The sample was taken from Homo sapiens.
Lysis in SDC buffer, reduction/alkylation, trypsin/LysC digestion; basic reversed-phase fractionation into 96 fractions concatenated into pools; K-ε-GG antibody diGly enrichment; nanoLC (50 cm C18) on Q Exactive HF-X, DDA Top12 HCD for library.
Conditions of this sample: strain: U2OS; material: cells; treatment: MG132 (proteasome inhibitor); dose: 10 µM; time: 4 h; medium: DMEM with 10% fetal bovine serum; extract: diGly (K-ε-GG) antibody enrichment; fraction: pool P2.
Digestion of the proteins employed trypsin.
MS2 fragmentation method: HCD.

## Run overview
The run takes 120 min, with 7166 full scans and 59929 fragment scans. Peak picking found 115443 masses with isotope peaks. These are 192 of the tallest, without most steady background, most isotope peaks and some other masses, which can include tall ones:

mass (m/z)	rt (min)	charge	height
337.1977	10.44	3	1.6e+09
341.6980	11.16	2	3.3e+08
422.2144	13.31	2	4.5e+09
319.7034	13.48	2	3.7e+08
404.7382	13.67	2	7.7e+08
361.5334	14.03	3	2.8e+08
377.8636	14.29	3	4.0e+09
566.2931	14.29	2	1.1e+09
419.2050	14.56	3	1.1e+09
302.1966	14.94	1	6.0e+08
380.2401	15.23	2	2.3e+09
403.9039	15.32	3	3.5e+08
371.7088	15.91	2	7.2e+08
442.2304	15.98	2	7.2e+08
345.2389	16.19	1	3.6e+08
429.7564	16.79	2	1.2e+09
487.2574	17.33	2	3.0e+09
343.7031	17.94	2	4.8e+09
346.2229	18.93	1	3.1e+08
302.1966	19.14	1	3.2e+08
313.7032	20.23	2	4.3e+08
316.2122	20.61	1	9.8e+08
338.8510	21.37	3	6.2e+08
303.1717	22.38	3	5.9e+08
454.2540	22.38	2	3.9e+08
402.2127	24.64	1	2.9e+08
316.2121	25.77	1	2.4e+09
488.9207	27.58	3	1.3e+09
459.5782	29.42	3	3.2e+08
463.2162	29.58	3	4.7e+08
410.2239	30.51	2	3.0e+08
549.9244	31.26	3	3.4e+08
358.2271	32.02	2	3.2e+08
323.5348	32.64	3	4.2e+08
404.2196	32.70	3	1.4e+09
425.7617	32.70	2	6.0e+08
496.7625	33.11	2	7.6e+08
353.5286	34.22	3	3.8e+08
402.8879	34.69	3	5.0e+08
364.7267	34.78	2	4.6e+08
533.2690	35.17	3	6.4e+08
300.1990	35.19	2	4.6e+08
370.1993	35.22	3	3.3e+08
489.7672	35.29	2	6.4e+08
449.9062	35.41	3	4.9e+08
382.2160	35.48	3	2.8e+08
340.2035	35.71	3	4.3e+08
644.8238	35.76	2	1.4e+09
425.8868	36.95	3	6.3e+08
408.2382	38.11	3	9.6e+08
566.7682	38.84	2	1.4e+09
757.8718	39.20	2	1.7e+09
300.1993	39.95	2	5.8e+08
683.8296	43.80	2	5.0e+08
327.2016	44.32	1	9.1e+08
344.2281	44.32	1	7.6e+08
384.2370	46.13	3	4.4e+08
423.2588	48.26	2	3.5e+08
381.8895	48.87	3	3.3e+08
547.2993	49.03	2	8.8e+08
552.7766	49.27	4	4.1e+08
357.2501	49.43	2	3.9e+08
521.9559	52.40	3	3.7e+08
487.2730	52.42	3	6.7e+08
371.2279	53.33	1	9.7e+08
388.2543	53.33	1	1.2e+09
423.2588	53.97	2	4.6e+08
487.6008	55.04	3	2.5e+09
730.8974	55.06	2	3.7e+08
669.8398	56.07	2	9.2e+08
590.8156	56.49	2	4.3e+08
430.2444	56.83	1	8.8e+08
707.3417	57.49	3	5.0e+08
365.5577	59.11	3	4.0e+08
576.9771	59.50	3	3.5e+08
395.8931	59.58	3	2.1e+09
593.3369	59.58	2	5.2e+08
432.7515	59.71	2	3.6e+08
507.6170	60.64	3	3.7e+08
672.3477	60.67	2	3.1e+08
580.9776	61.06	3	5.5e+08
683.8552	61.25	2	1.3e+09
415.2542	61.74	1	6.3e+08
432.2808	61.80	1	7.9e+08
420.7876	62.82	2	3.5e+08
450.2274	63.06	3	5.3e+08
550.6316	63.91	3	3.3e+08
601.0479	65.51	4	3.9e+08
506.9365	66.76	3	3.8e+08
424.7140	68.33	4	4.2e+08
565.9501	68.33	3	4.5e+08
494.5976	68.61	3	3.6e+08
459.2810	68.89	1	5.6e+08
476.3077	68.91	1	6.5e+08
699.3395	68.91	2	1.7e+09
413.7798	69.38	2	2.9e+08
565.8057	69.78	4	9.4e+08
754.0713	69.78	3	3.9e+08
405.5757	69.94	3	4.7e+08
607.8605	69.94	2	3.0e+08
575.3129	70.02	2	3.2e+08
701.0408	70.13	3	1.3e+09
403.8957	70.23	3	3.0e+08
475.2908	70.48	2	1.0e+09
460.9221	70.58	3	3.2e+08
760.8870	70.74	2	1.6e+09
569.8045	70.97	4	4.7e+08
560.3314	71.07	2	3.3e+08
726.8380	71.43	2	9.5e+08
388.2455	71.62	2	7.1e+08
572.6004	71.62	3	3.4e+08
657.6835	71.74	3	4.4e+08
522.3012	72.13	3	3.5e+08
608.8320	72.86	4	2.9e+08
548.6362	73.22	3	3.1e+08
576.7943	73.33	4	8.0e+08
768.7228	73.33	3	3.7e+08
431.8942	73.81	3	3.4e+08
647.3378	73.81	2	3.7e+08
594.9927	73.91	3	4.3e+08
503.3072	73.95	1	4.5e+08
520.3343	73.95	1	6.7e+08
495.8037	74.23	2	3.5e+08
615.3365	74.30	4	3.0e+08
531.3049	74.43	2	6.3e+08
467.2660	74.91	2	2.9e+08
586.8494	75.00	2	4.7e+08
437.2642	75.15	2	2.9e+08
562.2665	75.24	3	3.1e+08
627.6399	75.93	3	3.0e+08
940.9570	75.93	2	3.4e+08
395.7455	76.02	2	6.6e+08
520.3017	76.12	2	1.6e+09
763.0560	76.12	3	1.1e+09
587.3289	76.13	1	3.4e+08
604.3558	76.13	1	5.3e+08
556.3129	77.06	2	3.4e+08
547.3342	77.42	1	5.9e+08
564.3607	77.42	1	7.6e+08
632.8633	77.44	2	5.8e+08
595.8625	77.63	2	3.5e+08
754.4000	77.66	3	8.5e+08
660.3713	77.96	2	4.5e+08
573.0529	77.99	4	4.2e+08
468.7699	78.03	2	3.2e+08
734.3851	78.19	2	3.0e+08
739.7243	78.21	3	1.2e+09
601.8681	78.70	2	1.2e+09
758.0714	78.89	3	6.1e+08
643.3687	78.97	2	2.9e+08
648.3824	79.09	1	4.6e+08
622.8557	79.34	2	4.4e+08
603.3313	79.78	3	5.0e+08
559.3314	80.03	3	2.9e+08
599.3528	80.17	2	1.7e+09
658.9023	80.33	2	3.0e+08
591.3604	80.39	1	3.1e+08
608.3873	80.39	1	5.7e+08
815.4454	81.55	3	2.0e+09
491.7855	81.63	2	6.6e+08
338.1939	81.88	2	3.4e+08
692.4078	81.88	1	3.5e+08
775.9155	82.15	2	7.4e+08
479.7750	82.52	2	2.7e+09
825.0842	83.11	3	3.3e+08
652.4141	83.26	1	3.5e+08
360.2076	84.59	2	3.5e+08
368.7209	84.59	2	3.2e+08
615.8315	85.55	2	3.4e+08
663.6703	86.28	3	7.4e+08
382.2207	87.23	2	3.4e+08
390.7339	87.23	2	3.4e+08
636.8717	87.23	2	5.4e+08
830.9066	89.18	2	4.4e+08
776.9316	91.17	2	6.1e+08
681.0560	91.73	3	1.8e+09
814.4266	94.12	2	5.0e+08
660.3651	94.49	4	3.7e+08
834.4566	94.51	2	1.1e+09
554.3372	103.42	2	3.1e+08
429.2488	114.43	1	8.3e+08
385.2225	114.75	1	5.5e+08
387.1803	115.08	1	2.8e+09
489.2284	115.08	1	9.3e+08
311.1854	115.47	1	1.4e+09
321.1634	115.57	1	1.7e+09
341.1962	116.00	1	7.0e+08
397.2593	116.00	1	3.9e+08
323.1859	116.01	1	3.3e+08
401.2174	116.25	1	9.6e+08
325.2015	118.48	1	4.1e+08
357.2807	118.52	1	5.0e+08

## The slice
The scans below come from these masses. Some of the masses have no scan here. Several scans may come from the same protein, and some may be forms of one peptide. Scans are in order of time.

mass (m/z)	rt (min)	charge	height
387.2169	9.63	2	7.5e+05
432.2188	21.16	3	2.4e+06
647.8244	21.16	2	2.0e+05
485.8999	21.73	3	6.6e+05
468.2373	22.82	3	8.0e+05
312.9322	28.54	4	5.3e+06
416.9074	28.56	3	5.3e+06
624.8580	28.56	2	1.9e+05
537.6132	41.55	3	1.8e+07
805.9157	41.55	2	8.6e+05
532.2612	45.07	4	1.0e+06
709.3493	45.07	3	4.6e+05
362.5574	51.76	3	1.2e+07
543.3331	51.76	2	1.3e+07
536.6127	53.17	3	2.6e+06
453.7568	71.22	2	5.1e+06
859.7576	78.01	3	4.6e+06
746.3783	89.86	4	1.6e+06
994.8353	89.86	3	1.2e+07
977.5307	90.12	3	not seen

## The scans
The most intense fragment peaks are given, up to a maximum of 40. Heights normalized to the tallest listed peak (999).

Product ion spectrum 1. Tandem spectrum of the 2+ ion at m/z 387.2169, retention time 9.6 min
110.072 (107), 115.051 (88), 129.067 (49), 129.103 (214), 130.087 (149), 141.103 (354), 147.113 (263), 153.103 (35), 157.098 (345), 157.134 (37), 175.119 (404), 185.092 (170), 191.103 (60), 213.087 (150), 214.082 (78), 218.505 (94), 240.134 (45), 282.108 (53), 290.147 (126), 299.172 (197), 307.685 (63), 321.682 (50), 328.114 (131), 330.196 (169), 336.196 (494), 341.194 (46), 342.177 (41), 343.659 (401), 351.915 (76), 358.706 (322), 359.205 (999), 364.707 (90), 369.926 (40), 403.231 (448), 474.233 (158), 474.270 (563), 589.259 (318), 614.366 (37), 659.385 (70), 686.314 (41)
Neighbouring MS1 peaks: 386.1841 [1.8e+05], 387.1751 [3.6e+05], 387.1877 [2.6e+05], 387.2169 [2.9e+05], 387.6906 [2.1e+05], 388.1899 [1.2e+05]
Match: NATKPSR [0.30]
From: Sodium- and chloride-dependent glycine transporter 1 (SLC6A9, P48067), if the peptide is right
Peak labels:
y1: 175.119
y6-NH3++: 321.682
y6++: 330.196
y3-H2O: 341.194
y3-NH3: 342.177
y3: 359.205
y6: 659.385

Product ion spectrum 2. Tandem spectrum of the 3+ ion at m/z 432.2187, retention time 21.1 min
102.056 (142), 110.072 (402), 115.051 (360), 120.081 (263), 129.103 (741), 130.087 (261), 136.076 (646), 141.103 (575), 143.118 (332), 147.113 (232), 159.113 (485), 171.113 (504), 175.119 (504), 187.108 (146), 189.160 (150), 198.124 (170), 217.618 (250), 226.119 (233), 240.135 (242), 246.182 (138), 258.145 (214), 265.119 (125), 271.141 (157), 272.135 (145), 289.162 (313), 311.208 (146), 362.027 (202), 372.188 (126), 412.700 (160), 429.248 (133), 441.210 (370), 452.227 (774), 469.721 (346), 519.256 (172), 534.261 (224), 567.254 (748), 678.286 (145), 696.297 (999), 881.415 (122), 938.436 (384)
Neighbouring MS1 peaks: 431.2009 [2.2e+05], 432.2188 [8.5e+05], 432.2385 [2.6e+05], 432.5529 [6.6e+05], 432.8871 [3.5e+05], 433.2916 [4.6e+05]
Match: LGSVK(+114.04)EDYNR [0.99]
From: Disrupted in schizophrenia 1 protein (DISC1, Q9NRI5)
Peak labels:
imm E: 102.056
imm Y: 136.076
a2: 143.118
int SV-CO: 159.113
b2: 171.113
y1: 175.119
int SV: 187.108
b3-H2O: 240.135
b3: 258.145
y2-NH3: 272.135
y2: 289.162
int K(+114.04)E: 372.188
int SVK(+114.04): 429.248
y3: 452.227
y6++: 469.721
y7++: 519.256
y4: 567.254
y5-H2O: 678.286
y5: 696.297
y6: 938.436

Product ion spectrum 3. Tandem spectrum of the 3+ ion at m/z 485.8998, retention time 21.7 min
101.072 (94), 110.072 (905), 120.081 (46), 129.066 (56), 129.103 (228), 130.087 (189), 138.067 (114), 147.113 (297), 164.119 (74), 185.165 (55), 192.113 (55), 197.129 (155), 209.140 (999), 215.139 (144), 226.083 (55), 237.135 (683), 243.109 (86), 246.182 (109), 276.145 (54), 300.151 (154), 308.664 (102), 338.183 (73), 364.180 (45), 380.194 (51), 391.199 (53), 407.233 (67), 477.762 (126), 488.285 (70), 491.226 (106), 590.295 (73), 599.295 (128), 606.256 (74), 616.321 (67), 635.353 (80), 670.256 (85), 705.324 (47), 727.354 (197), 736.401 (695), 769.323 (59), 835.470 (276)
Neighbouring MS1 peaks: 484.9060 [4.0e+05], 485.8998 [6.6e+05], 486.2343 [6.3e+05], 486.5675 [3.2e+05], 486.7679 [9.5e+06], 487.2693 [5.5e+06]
Match: EITTK(+114.04)VC(+57.02)M(+15.99)SEK [0.90]
From: Disrupted in schizophrenia 1 protein (DISC1, Q9NRI5)
Peak labels:
y1-H2O: 129.103
y1-NH3: 130.087
y1: 147.113
a2: 215.139
y5-CH4SO: 606.256
y5: 670.256
y6-CH4SO: 705.324
y6: 769.323
Another precursor seems to contribute: HVTFNQVK (2+), giving b2 237.135, y2 246.182, b3 338.183, y4 488.285, b5 599.295, y5 635.353, b6 727.354, y6 736.401, y7 835.470

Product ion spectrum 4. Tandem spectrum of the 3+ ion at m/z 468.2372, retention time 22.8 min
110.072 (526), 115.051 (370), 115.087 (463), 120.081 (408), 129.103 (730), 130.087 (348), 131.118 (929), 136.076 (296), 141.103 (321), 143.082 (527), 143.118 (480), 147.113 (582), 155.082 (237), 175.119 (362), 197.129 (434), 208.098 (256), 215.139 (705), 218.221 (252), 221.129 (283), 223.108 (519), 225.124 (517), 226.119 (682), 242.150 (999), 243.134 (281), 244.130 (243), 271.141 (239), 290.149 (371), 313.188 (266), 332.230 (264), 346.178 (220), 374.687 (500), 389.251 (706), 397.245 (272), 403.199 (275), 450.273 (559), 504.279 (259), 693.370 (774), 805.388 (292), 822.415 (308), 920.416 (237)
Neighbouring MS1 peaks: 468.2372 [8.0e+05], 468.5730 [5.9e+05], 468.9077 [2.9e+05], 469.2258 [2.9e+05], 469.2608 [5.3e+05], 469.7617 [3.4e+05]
Match: LQAAVDGPM(+15.99)DK(+114.04)K [0.99]
From: B-cell receptor-associated protein 31 (BCAP31, P51572)
Peak labels:
y1-H2O: 129.103
y1-NH3: 130.087
y1: 147.113
b2-NH3: 225.124
b2: 242.150
y3-NH3++: 244.130
int QAA: 271.141
b3: 313.188
y5++: 374.687
y2: 389.251
y6++: 403.199
y3: 504.279
y6: 805.388
y7: 920.416

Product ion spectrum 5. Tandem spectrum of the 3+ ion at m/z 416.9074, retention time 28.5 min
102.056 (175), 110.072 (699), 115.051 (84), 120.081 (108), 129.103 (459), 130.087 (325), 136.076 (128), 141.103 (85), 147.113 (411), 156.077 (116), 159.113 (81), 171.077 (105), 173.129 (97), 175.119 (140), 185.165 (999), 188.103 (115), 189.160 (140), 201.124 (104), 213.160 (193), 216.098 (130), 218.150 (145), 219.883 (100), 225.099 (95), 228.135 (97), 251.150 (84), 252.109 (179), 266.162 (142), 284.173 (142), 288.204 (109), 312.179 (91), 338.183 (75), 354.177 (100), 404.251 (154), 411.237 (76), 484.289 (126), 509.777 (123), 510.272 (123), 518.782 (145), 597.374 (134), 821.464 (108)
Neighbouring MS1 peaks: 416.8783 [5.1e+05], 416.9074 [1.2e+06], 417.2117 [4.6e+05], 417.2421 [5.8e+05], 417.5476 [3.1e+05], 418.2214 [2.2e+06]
Match: VINTSHLSIHK [0.99]
From: Calpain-5 (CAPN5, O15484)
Peak labels:
imm H: 110.072
y1-H2O: 129.103
y1-NH3: 130.087
y1: 147.113
int LS-CO: 173.129
a2: 185.165
int NT-CO: 188.103
int LS: 201.124
b2: 213.160
int NT: 216.098
int SH: 225.099
int IN: 228.135
int HL: 251.150
y2-H2O: 266.162
y2: 284.173
int SHL: 338.183
y7++: 411.237
y4: 484.289
y9-H2O++: 509.777
y9-NH3++: 510.272
y9++: 518.782
y5: 597.374
y7: 821.464

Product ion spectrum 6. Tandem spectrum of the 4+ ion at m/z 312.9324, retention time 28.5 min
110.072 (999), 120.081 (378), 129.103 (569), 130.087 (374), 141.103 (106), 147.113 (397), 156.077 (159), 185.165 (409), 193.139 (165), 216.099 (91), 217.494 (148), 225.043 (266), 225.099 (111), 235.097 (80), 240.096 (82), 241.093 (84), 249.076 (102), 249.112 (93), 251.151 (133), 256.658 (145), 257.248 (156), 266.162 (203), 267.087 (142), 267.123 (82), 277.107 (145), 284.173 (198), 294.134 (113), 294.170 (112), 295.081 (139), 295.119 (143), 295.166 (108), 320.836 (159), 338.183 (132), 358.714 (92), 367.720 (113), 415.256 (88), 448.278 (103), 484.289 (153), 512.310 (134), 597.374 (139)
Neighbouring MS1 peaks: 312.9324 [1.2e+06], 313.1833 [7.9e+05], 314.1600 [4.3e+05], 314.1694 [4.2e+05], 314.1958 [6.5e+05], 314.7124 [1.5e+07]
The same neutral mass as scan 5, in a different charge state and at about the same time. Shared peaks include scan 5's y1, y2, y4 and y5.
Match: VINTSHLSIHK [0.99]
From: Calpain-5 (CAPN5, O15484)
Peak labels:
imm H: 110.072
y1-H2O: 129.103
y1-NH3: 130.087
y1: 147.113
a2: 185.165
y2-H2O: 266.162
y2: 284.173
int SHL: 338.183
y6-H2O++: 358.714
y6++: 367.720
y4: 484.289
y5: 597.374

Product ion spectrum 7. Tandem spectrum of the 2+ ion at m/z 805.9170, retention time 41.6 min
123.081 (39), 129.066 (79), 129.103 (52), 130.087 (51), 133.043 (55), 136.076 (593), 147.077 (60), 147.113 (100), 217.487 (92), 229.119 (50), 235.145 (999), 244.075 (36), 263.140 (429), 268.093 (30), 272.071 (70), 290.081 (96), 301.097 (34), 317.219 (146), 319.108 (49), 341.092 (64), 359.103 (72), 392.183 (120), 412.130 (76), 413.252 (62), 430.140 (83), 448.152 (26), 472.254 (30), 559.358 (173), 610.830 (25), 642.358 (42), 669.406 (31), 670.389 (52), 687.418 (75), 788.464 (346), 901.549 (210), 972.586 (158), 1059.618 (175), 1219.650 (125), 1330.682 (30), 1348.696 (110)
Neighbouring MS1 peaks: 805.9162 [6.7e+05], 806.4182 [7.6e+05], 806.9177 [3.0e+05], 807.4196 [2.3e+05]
Match: YVEC(+57.02)SALTQK(+114.04)GLK [0.99]
From: Cell division control protein 42 homolog (CDC42, P60953) (or a close relative)
Peak labels:
y1-H2O: 129.103
y1-NH3: 130.087
imm C(cam): 133.043
imm Y: 136.076
y1: 147.113
int VE: 229.119
a2: 235.145
b2: 263.140
int EC(+57.02)-H2O: 272.071
int EC(+57.02): 290.081
int C(+57.02)SA-H2O: 301.097
y3: 317.219
int C(+57.02)SA: 319.108
b3: 392.183
int K(+114.04)GL: 413.252
int EC(+57.02)SA: 448.152
int TQK(+114.04): 472.254
y4: 559.358
y5-NH3: 670.389
y5: 687.418
y6: 788.464
y7: 901.549
y8: 972.586
y9: 1059.618
y10: 1219.650
y11-H2O: 1330.682
y11: 1348.696

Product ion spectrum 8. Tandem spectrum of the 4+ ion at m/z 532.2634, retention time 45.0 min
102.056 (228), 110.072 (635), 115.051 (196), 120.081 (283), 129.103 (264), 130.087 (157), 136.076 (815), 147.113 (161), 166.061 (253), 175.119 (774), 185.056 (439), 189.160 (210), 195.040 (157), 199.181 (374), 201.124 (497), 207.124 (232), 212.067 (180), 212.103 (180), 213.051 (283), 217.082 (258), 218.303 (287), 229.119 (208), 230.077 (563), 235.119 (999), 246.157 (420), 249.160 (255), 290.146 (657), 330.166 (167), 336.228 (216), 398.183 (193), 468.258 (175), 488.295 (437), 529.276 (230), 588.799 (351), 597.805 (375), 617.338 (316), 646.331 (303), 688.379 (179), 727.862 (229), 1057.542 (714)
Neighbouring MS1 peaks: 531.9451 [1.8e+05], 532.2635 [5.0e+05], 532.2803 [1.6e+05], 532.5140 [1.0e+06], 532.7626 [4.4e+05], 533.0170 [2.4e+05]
Match: DNTDLIYPHPNASAEK(+114.04)AR [0.99]
From: TBC1 domain family member 2B (TBC1D2B, Q9UPU7)
Peak labels:
imm E: 102.056
imm H: 110.072
imm Y: 136.076
y1: 175.119
int DL-CO: 201.124
int PH-CO: 207.124
b2-H2O: 212.067
int PN: 212.103
b2-NH3: 213.051
int TD: 217.082
int DL: 229.119
b2: 230.077
int PH: 235.119
y2: 246.157
int TDL: 330.166
int YPH: 398.183
y3: 488.295
y9++: 529.276
y10-H2O++: 588.799
y10++: 597.805
y4: 617.338
y11++: 646.331
y5: 688.379
y12++: 727.862
y9: 1057.542

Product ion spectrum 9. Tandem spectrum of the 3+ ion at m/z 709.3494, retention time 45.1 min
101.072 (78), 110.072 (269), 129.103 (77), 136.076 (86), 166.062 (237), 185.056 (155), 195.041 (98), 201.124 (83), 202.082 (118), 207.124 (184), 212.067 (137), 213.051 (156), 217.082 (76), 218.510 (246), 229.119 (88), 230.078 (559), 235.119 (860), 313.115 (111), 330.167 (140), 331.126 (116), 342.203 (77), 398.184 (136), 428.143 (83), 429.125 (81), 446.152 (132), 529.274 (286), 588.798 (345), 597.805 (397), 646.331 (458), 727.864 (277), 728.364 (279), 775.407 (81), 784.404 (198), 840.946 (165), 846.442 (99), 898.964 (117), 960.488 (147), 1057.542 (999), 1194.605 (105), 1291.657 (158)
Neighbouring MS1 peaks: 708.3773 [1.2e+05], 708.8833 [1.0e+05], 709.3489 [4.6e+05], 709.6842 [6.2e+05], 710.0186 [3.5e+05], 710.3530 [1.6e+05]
The same neutral mass as scan 8, at another charge and at about the same time. The peaks in common include that scan's b2, y9, y9++, y10++, y11++ and y12++.
Match: DNTDLIYPHPNASAEK(+114.04)AR [0.99]
From: TBC1 domain family member 2B (TBC1D2B, Q9UPU7)
Peak labels:
imm H: 110.072
imm Y: 136.076
int DL-CO: 201.124
a2: 202.082
int PH-CO: 207.124
b2-H2O: 212.067
b2-NH3: 213.051
int TD: 217.082
int DL: 229.119
b2: 230.078
int PH: 235.119
b3-H2O: 313.115
int TDL: 330.167
b3: 331.126
int DLI: 342.203
int YPH: 398.184
b4-H2O: 428.143
b4-NH3: 429.125
b4: 446.152
y9++: 529.274
y10-H2O++: 588.798
y10++: 597.805
y11++: 646.331
y12++: 727.864
y12++ isotope: 728.364
y6: 775.407
y13++: 784.404
y14++: 840.946
y7: 846.442
y8: 960.488
y9: 1057.542
y10: 1194.605
y11: 1291.657

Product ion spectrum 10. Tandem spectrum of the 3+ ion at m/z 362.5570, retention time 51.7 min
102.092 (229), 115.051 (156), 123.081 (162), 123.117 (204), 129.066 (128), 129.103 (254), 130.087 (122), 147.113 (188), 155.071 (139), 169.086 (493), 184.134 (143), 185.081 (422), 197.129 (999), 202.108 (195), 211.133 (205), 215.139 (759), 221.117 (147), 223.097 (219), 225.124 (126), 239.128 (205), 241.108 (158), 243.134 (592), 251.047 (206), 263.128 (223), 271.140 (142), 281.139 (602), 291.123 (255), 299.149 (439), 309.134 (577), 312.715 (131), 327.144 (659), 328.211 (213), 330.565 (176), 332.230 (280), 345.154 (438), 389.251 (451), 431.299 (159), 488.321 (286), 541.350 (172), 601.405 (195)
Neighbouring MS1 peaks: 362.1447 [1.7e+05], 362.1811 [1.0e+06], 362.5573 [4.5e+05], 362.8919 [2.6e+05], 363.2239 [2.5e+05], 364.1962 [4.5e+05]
Match: ELLEIVK(+114.04)K [0.99]
From: S-adenosylmethionine synthase isoform type-2 (MAT2A, P31153)
Peak labels:
y1-H2O: 129.103
y1-NH3: 130.087
y1: 147.113
a2: 215.139
b2-H2O: 225.124
b2: 243.134
y2: 389.251
y3: 488.321
y4: 601.405

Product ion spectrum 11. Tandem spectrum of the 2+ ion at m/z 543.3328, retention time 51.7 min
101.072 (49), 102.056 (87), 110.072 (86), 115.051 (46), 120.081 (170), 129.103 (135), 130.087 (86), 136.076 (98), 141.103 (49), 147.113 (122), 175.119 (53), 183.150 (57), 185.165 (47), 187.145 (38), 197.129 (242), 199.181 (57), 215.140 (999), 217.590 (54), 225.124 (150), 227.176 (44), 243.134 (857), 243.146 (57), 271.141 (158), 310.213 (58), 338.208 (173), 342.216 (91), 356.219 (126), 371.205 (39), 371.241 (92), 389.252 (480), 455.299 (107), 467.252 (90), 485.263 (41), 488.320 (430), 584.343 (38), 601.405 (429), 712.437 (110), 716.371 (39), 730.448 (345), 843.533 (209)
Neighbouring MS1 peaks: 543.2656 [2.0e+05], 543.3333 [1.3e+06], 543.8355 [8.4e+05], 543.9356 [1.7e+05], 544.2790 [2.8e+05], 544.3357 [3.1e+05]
The same neutral mass as scan 10, in a different charge state and at about the same time. The peaks in common include scan 10's b2, y1, y2, y3 and y4.
Match: ELLEIVK(+114.04)K [0.99]
From: S-adenosylmethionine synthase isoform type-2 (MAT2A, P31153)
Peak labels:
a1: 102.056
y1-H2O: 129.103
y1-NH3: 130.087
y1: 147.113
int LL-CO: 199.181
a2: 215.140
b2-H2O: 225.124
int LL: 227.176
b2: 243.134
b3-H2O: 338.208
int VK(+114.04): 342.216
b3: 356.219
y2-H2O: 371.241
y2: 389.252
int IVK(+114.04): 455.299
b4-H2O: 467.252
b4: 485.263
y3: 488.320
int EIVK(+114.04): 584.343
y4: 601.405
y5-H2O: 712.437
y5: 730.448
y6: 843.533

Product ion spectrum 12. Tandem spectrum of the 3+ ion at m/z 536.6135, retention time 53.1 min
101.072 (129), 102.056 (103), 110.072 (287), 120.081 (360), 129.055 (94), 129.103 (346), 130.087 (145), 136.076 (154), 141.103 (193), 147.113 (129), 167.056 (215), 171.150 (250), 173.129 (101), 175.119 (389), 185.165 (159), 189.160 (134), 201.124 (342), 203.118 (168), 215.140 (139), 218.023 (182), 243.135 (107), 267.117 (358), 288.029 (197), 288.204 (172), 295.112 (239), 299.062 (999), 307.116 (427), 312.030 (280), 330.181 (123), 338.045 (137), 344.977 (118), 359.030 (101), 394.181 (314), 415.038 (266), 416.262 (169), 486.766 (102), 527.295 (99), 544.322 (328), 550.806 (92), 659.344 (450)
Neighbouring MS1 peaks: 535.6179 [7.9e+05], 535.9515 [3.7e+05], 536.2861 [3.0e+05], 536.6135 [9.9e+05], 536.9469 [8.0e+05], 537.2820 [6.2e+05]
Match: M(+15.99)FVLEAK(+114.04)DQQLR [0.99]
From: Disrupted in schizophrenia 1 protein (DISC1, Q9NRI5)
Peak labels:
imm Q: 101.072
imm E: 102.056
imm F: 120.081
y1: 175.119
a2: 267.117
y2: 288.204
b2: 295.112
y5++: 330.181
b3: 394.181
y3: 416.262
y7++: 486.766
y4-NH3: 527.295
y4: 544.322
y5: 659.344

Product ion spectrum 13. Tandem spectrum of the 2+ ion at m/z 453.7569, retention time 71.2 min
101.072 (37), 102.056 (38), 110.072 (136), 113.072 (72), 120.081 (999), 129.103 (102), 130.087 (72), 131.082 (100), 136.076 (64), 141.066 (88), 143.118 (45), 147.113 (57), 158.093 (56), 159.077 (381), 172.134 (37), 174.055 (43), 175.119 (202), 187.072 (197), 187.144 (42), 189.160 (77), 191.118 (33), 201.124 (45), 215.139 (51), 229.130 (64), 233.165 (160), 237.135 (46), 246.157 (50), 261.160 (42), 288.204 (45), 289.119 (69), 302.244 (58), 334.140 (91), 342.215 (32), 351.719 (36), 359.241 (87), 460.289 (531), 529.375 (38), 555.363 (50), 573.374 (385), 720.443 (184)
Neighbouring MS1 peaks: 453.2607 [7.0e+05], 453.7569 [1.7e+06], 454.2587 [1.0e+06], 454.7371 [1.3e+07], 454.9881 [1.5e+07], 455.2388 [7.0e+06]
Match: DAFLTLAR [0.95]
From: Histone acetyltransferase p300 (EP300, Q09472) (or a close relative)
Peak labels:
imm F: 120.081
y1-NH3: 158.093
a2: 159.077
y1: 175.119
b2: 187.072
int LT-CO: 187.144
int LT: 215.139
y2-NH3: 229.130
int FL-CO: 233.165
y2: 246.157
int FL: 261.160
b3: 334.140
y3-NH3: 342.215
y6-H2O++: 351.719
y3: 359.241
y4: 460.289
y5-H2O: 555.363
y5: 573.374
y6: 720.443

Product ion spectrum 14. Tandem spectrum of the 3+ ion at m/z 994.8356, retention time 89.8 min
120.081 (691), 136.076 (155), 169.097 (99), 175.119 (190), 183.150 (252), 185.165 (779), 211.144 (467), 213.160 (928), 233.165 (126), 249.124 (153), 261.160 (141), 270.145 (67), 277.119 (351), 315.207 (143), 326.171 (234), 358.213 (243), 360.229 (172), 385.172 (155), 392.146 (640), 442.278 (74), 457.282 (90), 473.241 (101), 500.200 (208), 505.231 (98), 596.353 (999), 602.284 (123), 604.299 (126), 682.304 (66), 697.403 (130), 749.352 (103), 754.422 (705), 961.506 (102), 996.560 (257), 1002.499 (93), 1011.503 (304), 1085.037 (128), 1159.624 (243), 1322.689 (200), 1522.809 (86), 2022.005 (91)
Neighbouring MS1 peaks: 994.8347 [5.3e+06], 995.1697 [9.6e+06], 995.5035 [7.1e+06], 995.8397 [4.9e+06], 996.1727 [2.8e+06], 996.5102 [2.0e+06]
Match: VLFEDPLFPATDDSLYYK(+114.04)GTPGPAVR [0.99]
From: Calpain-5 (CAPN5, O15484)
Peak labels:
imm F: 120.081
imm Y: 136.076
int PA: 169.097
y1: 175.119
int PL-CO: 183.150
a2: 185.165
int PL: 211.144
b2: 213.160
int LF-CO: 233.165
int FE-CO: 249.124
int LF: 261.160
int PAT: 270.145
int FE: 277.119
int DPL: 326.171
int PLF: 358.213
b3: 360.229
int PATD: 385.172
int FED: 392.146
y4: 442.278
int DPLF: 473.241
int PATDD: 500.200
int LFED: 505.231
y6: 596.353
b5: 604.299
y7: 697.403
y8: 754.422
b8: 961.506
y9: 996.560
y18-H2O++: 1002.499
y18++: 1011.503
y19++: 1085.037
y10: 1159.624
y11: 1322.689
y13: 1522.809
y18: 2022.005

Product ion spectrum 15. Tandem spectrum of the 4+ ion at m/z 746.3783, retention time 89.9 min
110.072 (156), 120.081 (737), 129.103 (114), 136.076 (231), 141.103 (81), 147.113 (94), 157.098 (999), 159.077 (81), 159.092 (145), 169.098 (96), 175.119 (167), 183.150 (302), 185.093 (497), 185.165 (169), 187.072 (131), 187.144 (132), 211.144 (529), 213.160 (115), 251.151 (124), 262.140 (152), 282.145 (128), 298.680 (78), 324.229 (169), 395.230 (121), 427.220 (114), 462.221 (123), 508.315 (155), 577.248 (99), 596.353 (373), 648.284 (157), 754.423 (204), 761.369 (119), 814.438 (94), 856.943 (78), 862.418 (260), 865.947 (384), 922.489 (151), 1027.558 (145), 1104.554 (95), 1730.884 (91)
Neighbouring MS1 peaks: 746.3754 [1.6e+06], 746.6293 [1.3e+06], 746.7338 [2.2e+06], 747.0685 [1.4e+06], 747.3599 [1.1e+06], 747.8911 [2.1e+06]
Same neutral mass as scan 14, in a different charge state and at about the same time. Shared peaks include scan 14's b2, y1, y6 and y8.
Match: VLFEDPLFPATDDSLYYK(+114.04)GTPGPAVR [0.60]
From: Calpain-5 (CAPN5, O15484), if the peptide is right
Peak labels:
imm F: 120.081
imm Y: 136.076
y1: 175.119
a2: 185.165
b2: 213.160
y6++: 298.680
y6: 596.353
y8: 754.423
b7: 814.438

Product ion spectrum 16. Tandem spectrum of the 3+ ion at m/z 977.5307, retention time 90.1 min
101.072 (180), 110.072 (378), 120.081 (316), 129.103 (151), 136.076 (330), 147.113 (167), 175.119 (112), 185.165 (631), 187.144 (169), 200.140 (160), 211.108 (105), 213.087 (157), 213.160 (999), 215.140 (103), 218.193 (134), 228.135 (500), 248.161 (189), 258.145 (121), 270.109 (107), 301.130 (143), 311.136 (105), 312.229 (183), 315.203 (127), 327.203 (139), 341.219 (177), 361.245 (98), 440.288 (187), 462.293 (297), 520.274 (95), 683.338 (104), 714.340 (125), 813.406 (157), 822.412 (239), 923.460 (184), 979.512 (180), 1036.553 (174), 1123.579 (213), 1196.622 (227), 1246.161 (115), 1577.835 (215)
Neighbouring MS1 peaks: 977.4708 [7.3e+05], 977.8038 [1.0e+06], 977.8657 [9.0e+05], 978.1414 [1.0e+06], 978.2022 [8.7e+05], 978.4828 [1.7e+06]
Match: VLVQVSYAIGVSHPLSISIFHYGTSQK [0.90]
From: S-adenosylmethionine synthase isoform type-2 (MAT2A, P31153)
Peak labels:
imm Q: 101.072
imm H: 110.072
imm F: 120.081
y1-H2O: 129.103
imm Y: 136.076
y1: 147.113
a2: 185.165
int VQ-CO: 200.140
b2: 213.160
int VQ: 228.135
y2-NH3: 258.145
int HY: 301.130
b3: 312.229
int VQV: 327.203
int LVQ: 341.219
b4: 440.288
y5: 520.274
y6: 683.338
y18++: 979.512
y22++: 1196.622
y23++: 1246.161
y14: 1577.835

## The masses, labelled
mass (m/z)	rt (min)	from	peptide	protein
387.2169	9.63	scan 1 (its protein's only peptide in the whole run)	NATKPSR (only a guess)	SLC6A9, if the peptide is right (rests on one peptide)
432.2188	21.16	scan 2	LGSVK(+114.04)EDYNR	DISC1
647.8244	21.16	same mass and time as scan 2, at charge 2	LGSVK(+114.04)EDYNR	DISC1
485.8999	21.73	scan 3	EITTK(+114.04)VC(+57.02)M(+15.99)SEK	DISC1
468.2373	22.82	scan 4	LQAAVDGPM(+15.99)DK(+114.04)K	BCAP31
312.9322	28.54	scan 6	VINTSHLSIHK	CAPN5
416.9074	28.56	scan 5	VINTSHLSIHK	CAPN5
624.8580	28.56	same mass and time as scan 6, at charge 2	VINTSHLSIHK	CAPN5
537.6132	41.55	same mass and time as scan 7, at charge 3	YVEC(+57.02)SALTQK(+114.04)GLK	CDC42 (or a close relative)
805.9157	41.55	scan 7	YVEC(+57.02)SALTQK(+114.04)GLK	CDC42 (or a close relative)
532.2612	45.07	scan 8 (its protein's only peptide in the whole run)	DNTDLIYPHPNASAEK(+114.04)AR	TBC1D2B (rests on one peptide)
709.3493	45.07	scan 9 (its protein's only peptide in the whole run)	DNTDLIYPHPNASAEK(+114.04)AR	TBC1D2B (rests on one peptide)
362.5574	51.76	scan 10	ELLEIVK(+114.04)K	MAT2A
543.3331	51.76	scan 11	ELLEIVK(+114.04)K	MAT2A
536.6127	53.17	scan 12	M(+15.99)FVLEAK(+114.04)DQQLR	DISC1
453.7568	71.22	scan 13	DAFLTLAR	EP300 (or a close relative)
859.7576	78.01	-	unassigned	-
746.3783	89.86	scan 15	VLFEDPLFPATDDSLYYK(+114.04)GTPGPAVR (uncertain)	CAPN5, if the peptide is right
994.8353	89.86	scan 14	VLFEDPLFPATDDSLYYK(+114.04)GTPGPAVR	CAPN5
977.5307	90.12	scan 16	VLVQVSYAIGVSHPLSISIFHYGTSQK	MAT2A

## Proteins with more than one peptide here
- Scans 2, 3 and 12: 3 peptides of Disrupted in schizophrenia 1 protein (DISC1, Q9NRI5). These scans cover residues 476-487, 559-569 and 639-648 of its 854 residues.
- Scans 5, 6 and 14: 2 peptides of Calpain-5 (CAPN5, O15484). These scans cover residues 25-50 and 342-352 of its 640 residues. Scan 15 may belong here too.
- Scans 10, 11 and 16: 2 peptides of S-adenosylmethionine synthase isoform type-2 (MAT2A, P31153). These scans cover residues 314-340 and 344-351 of its 395 residues.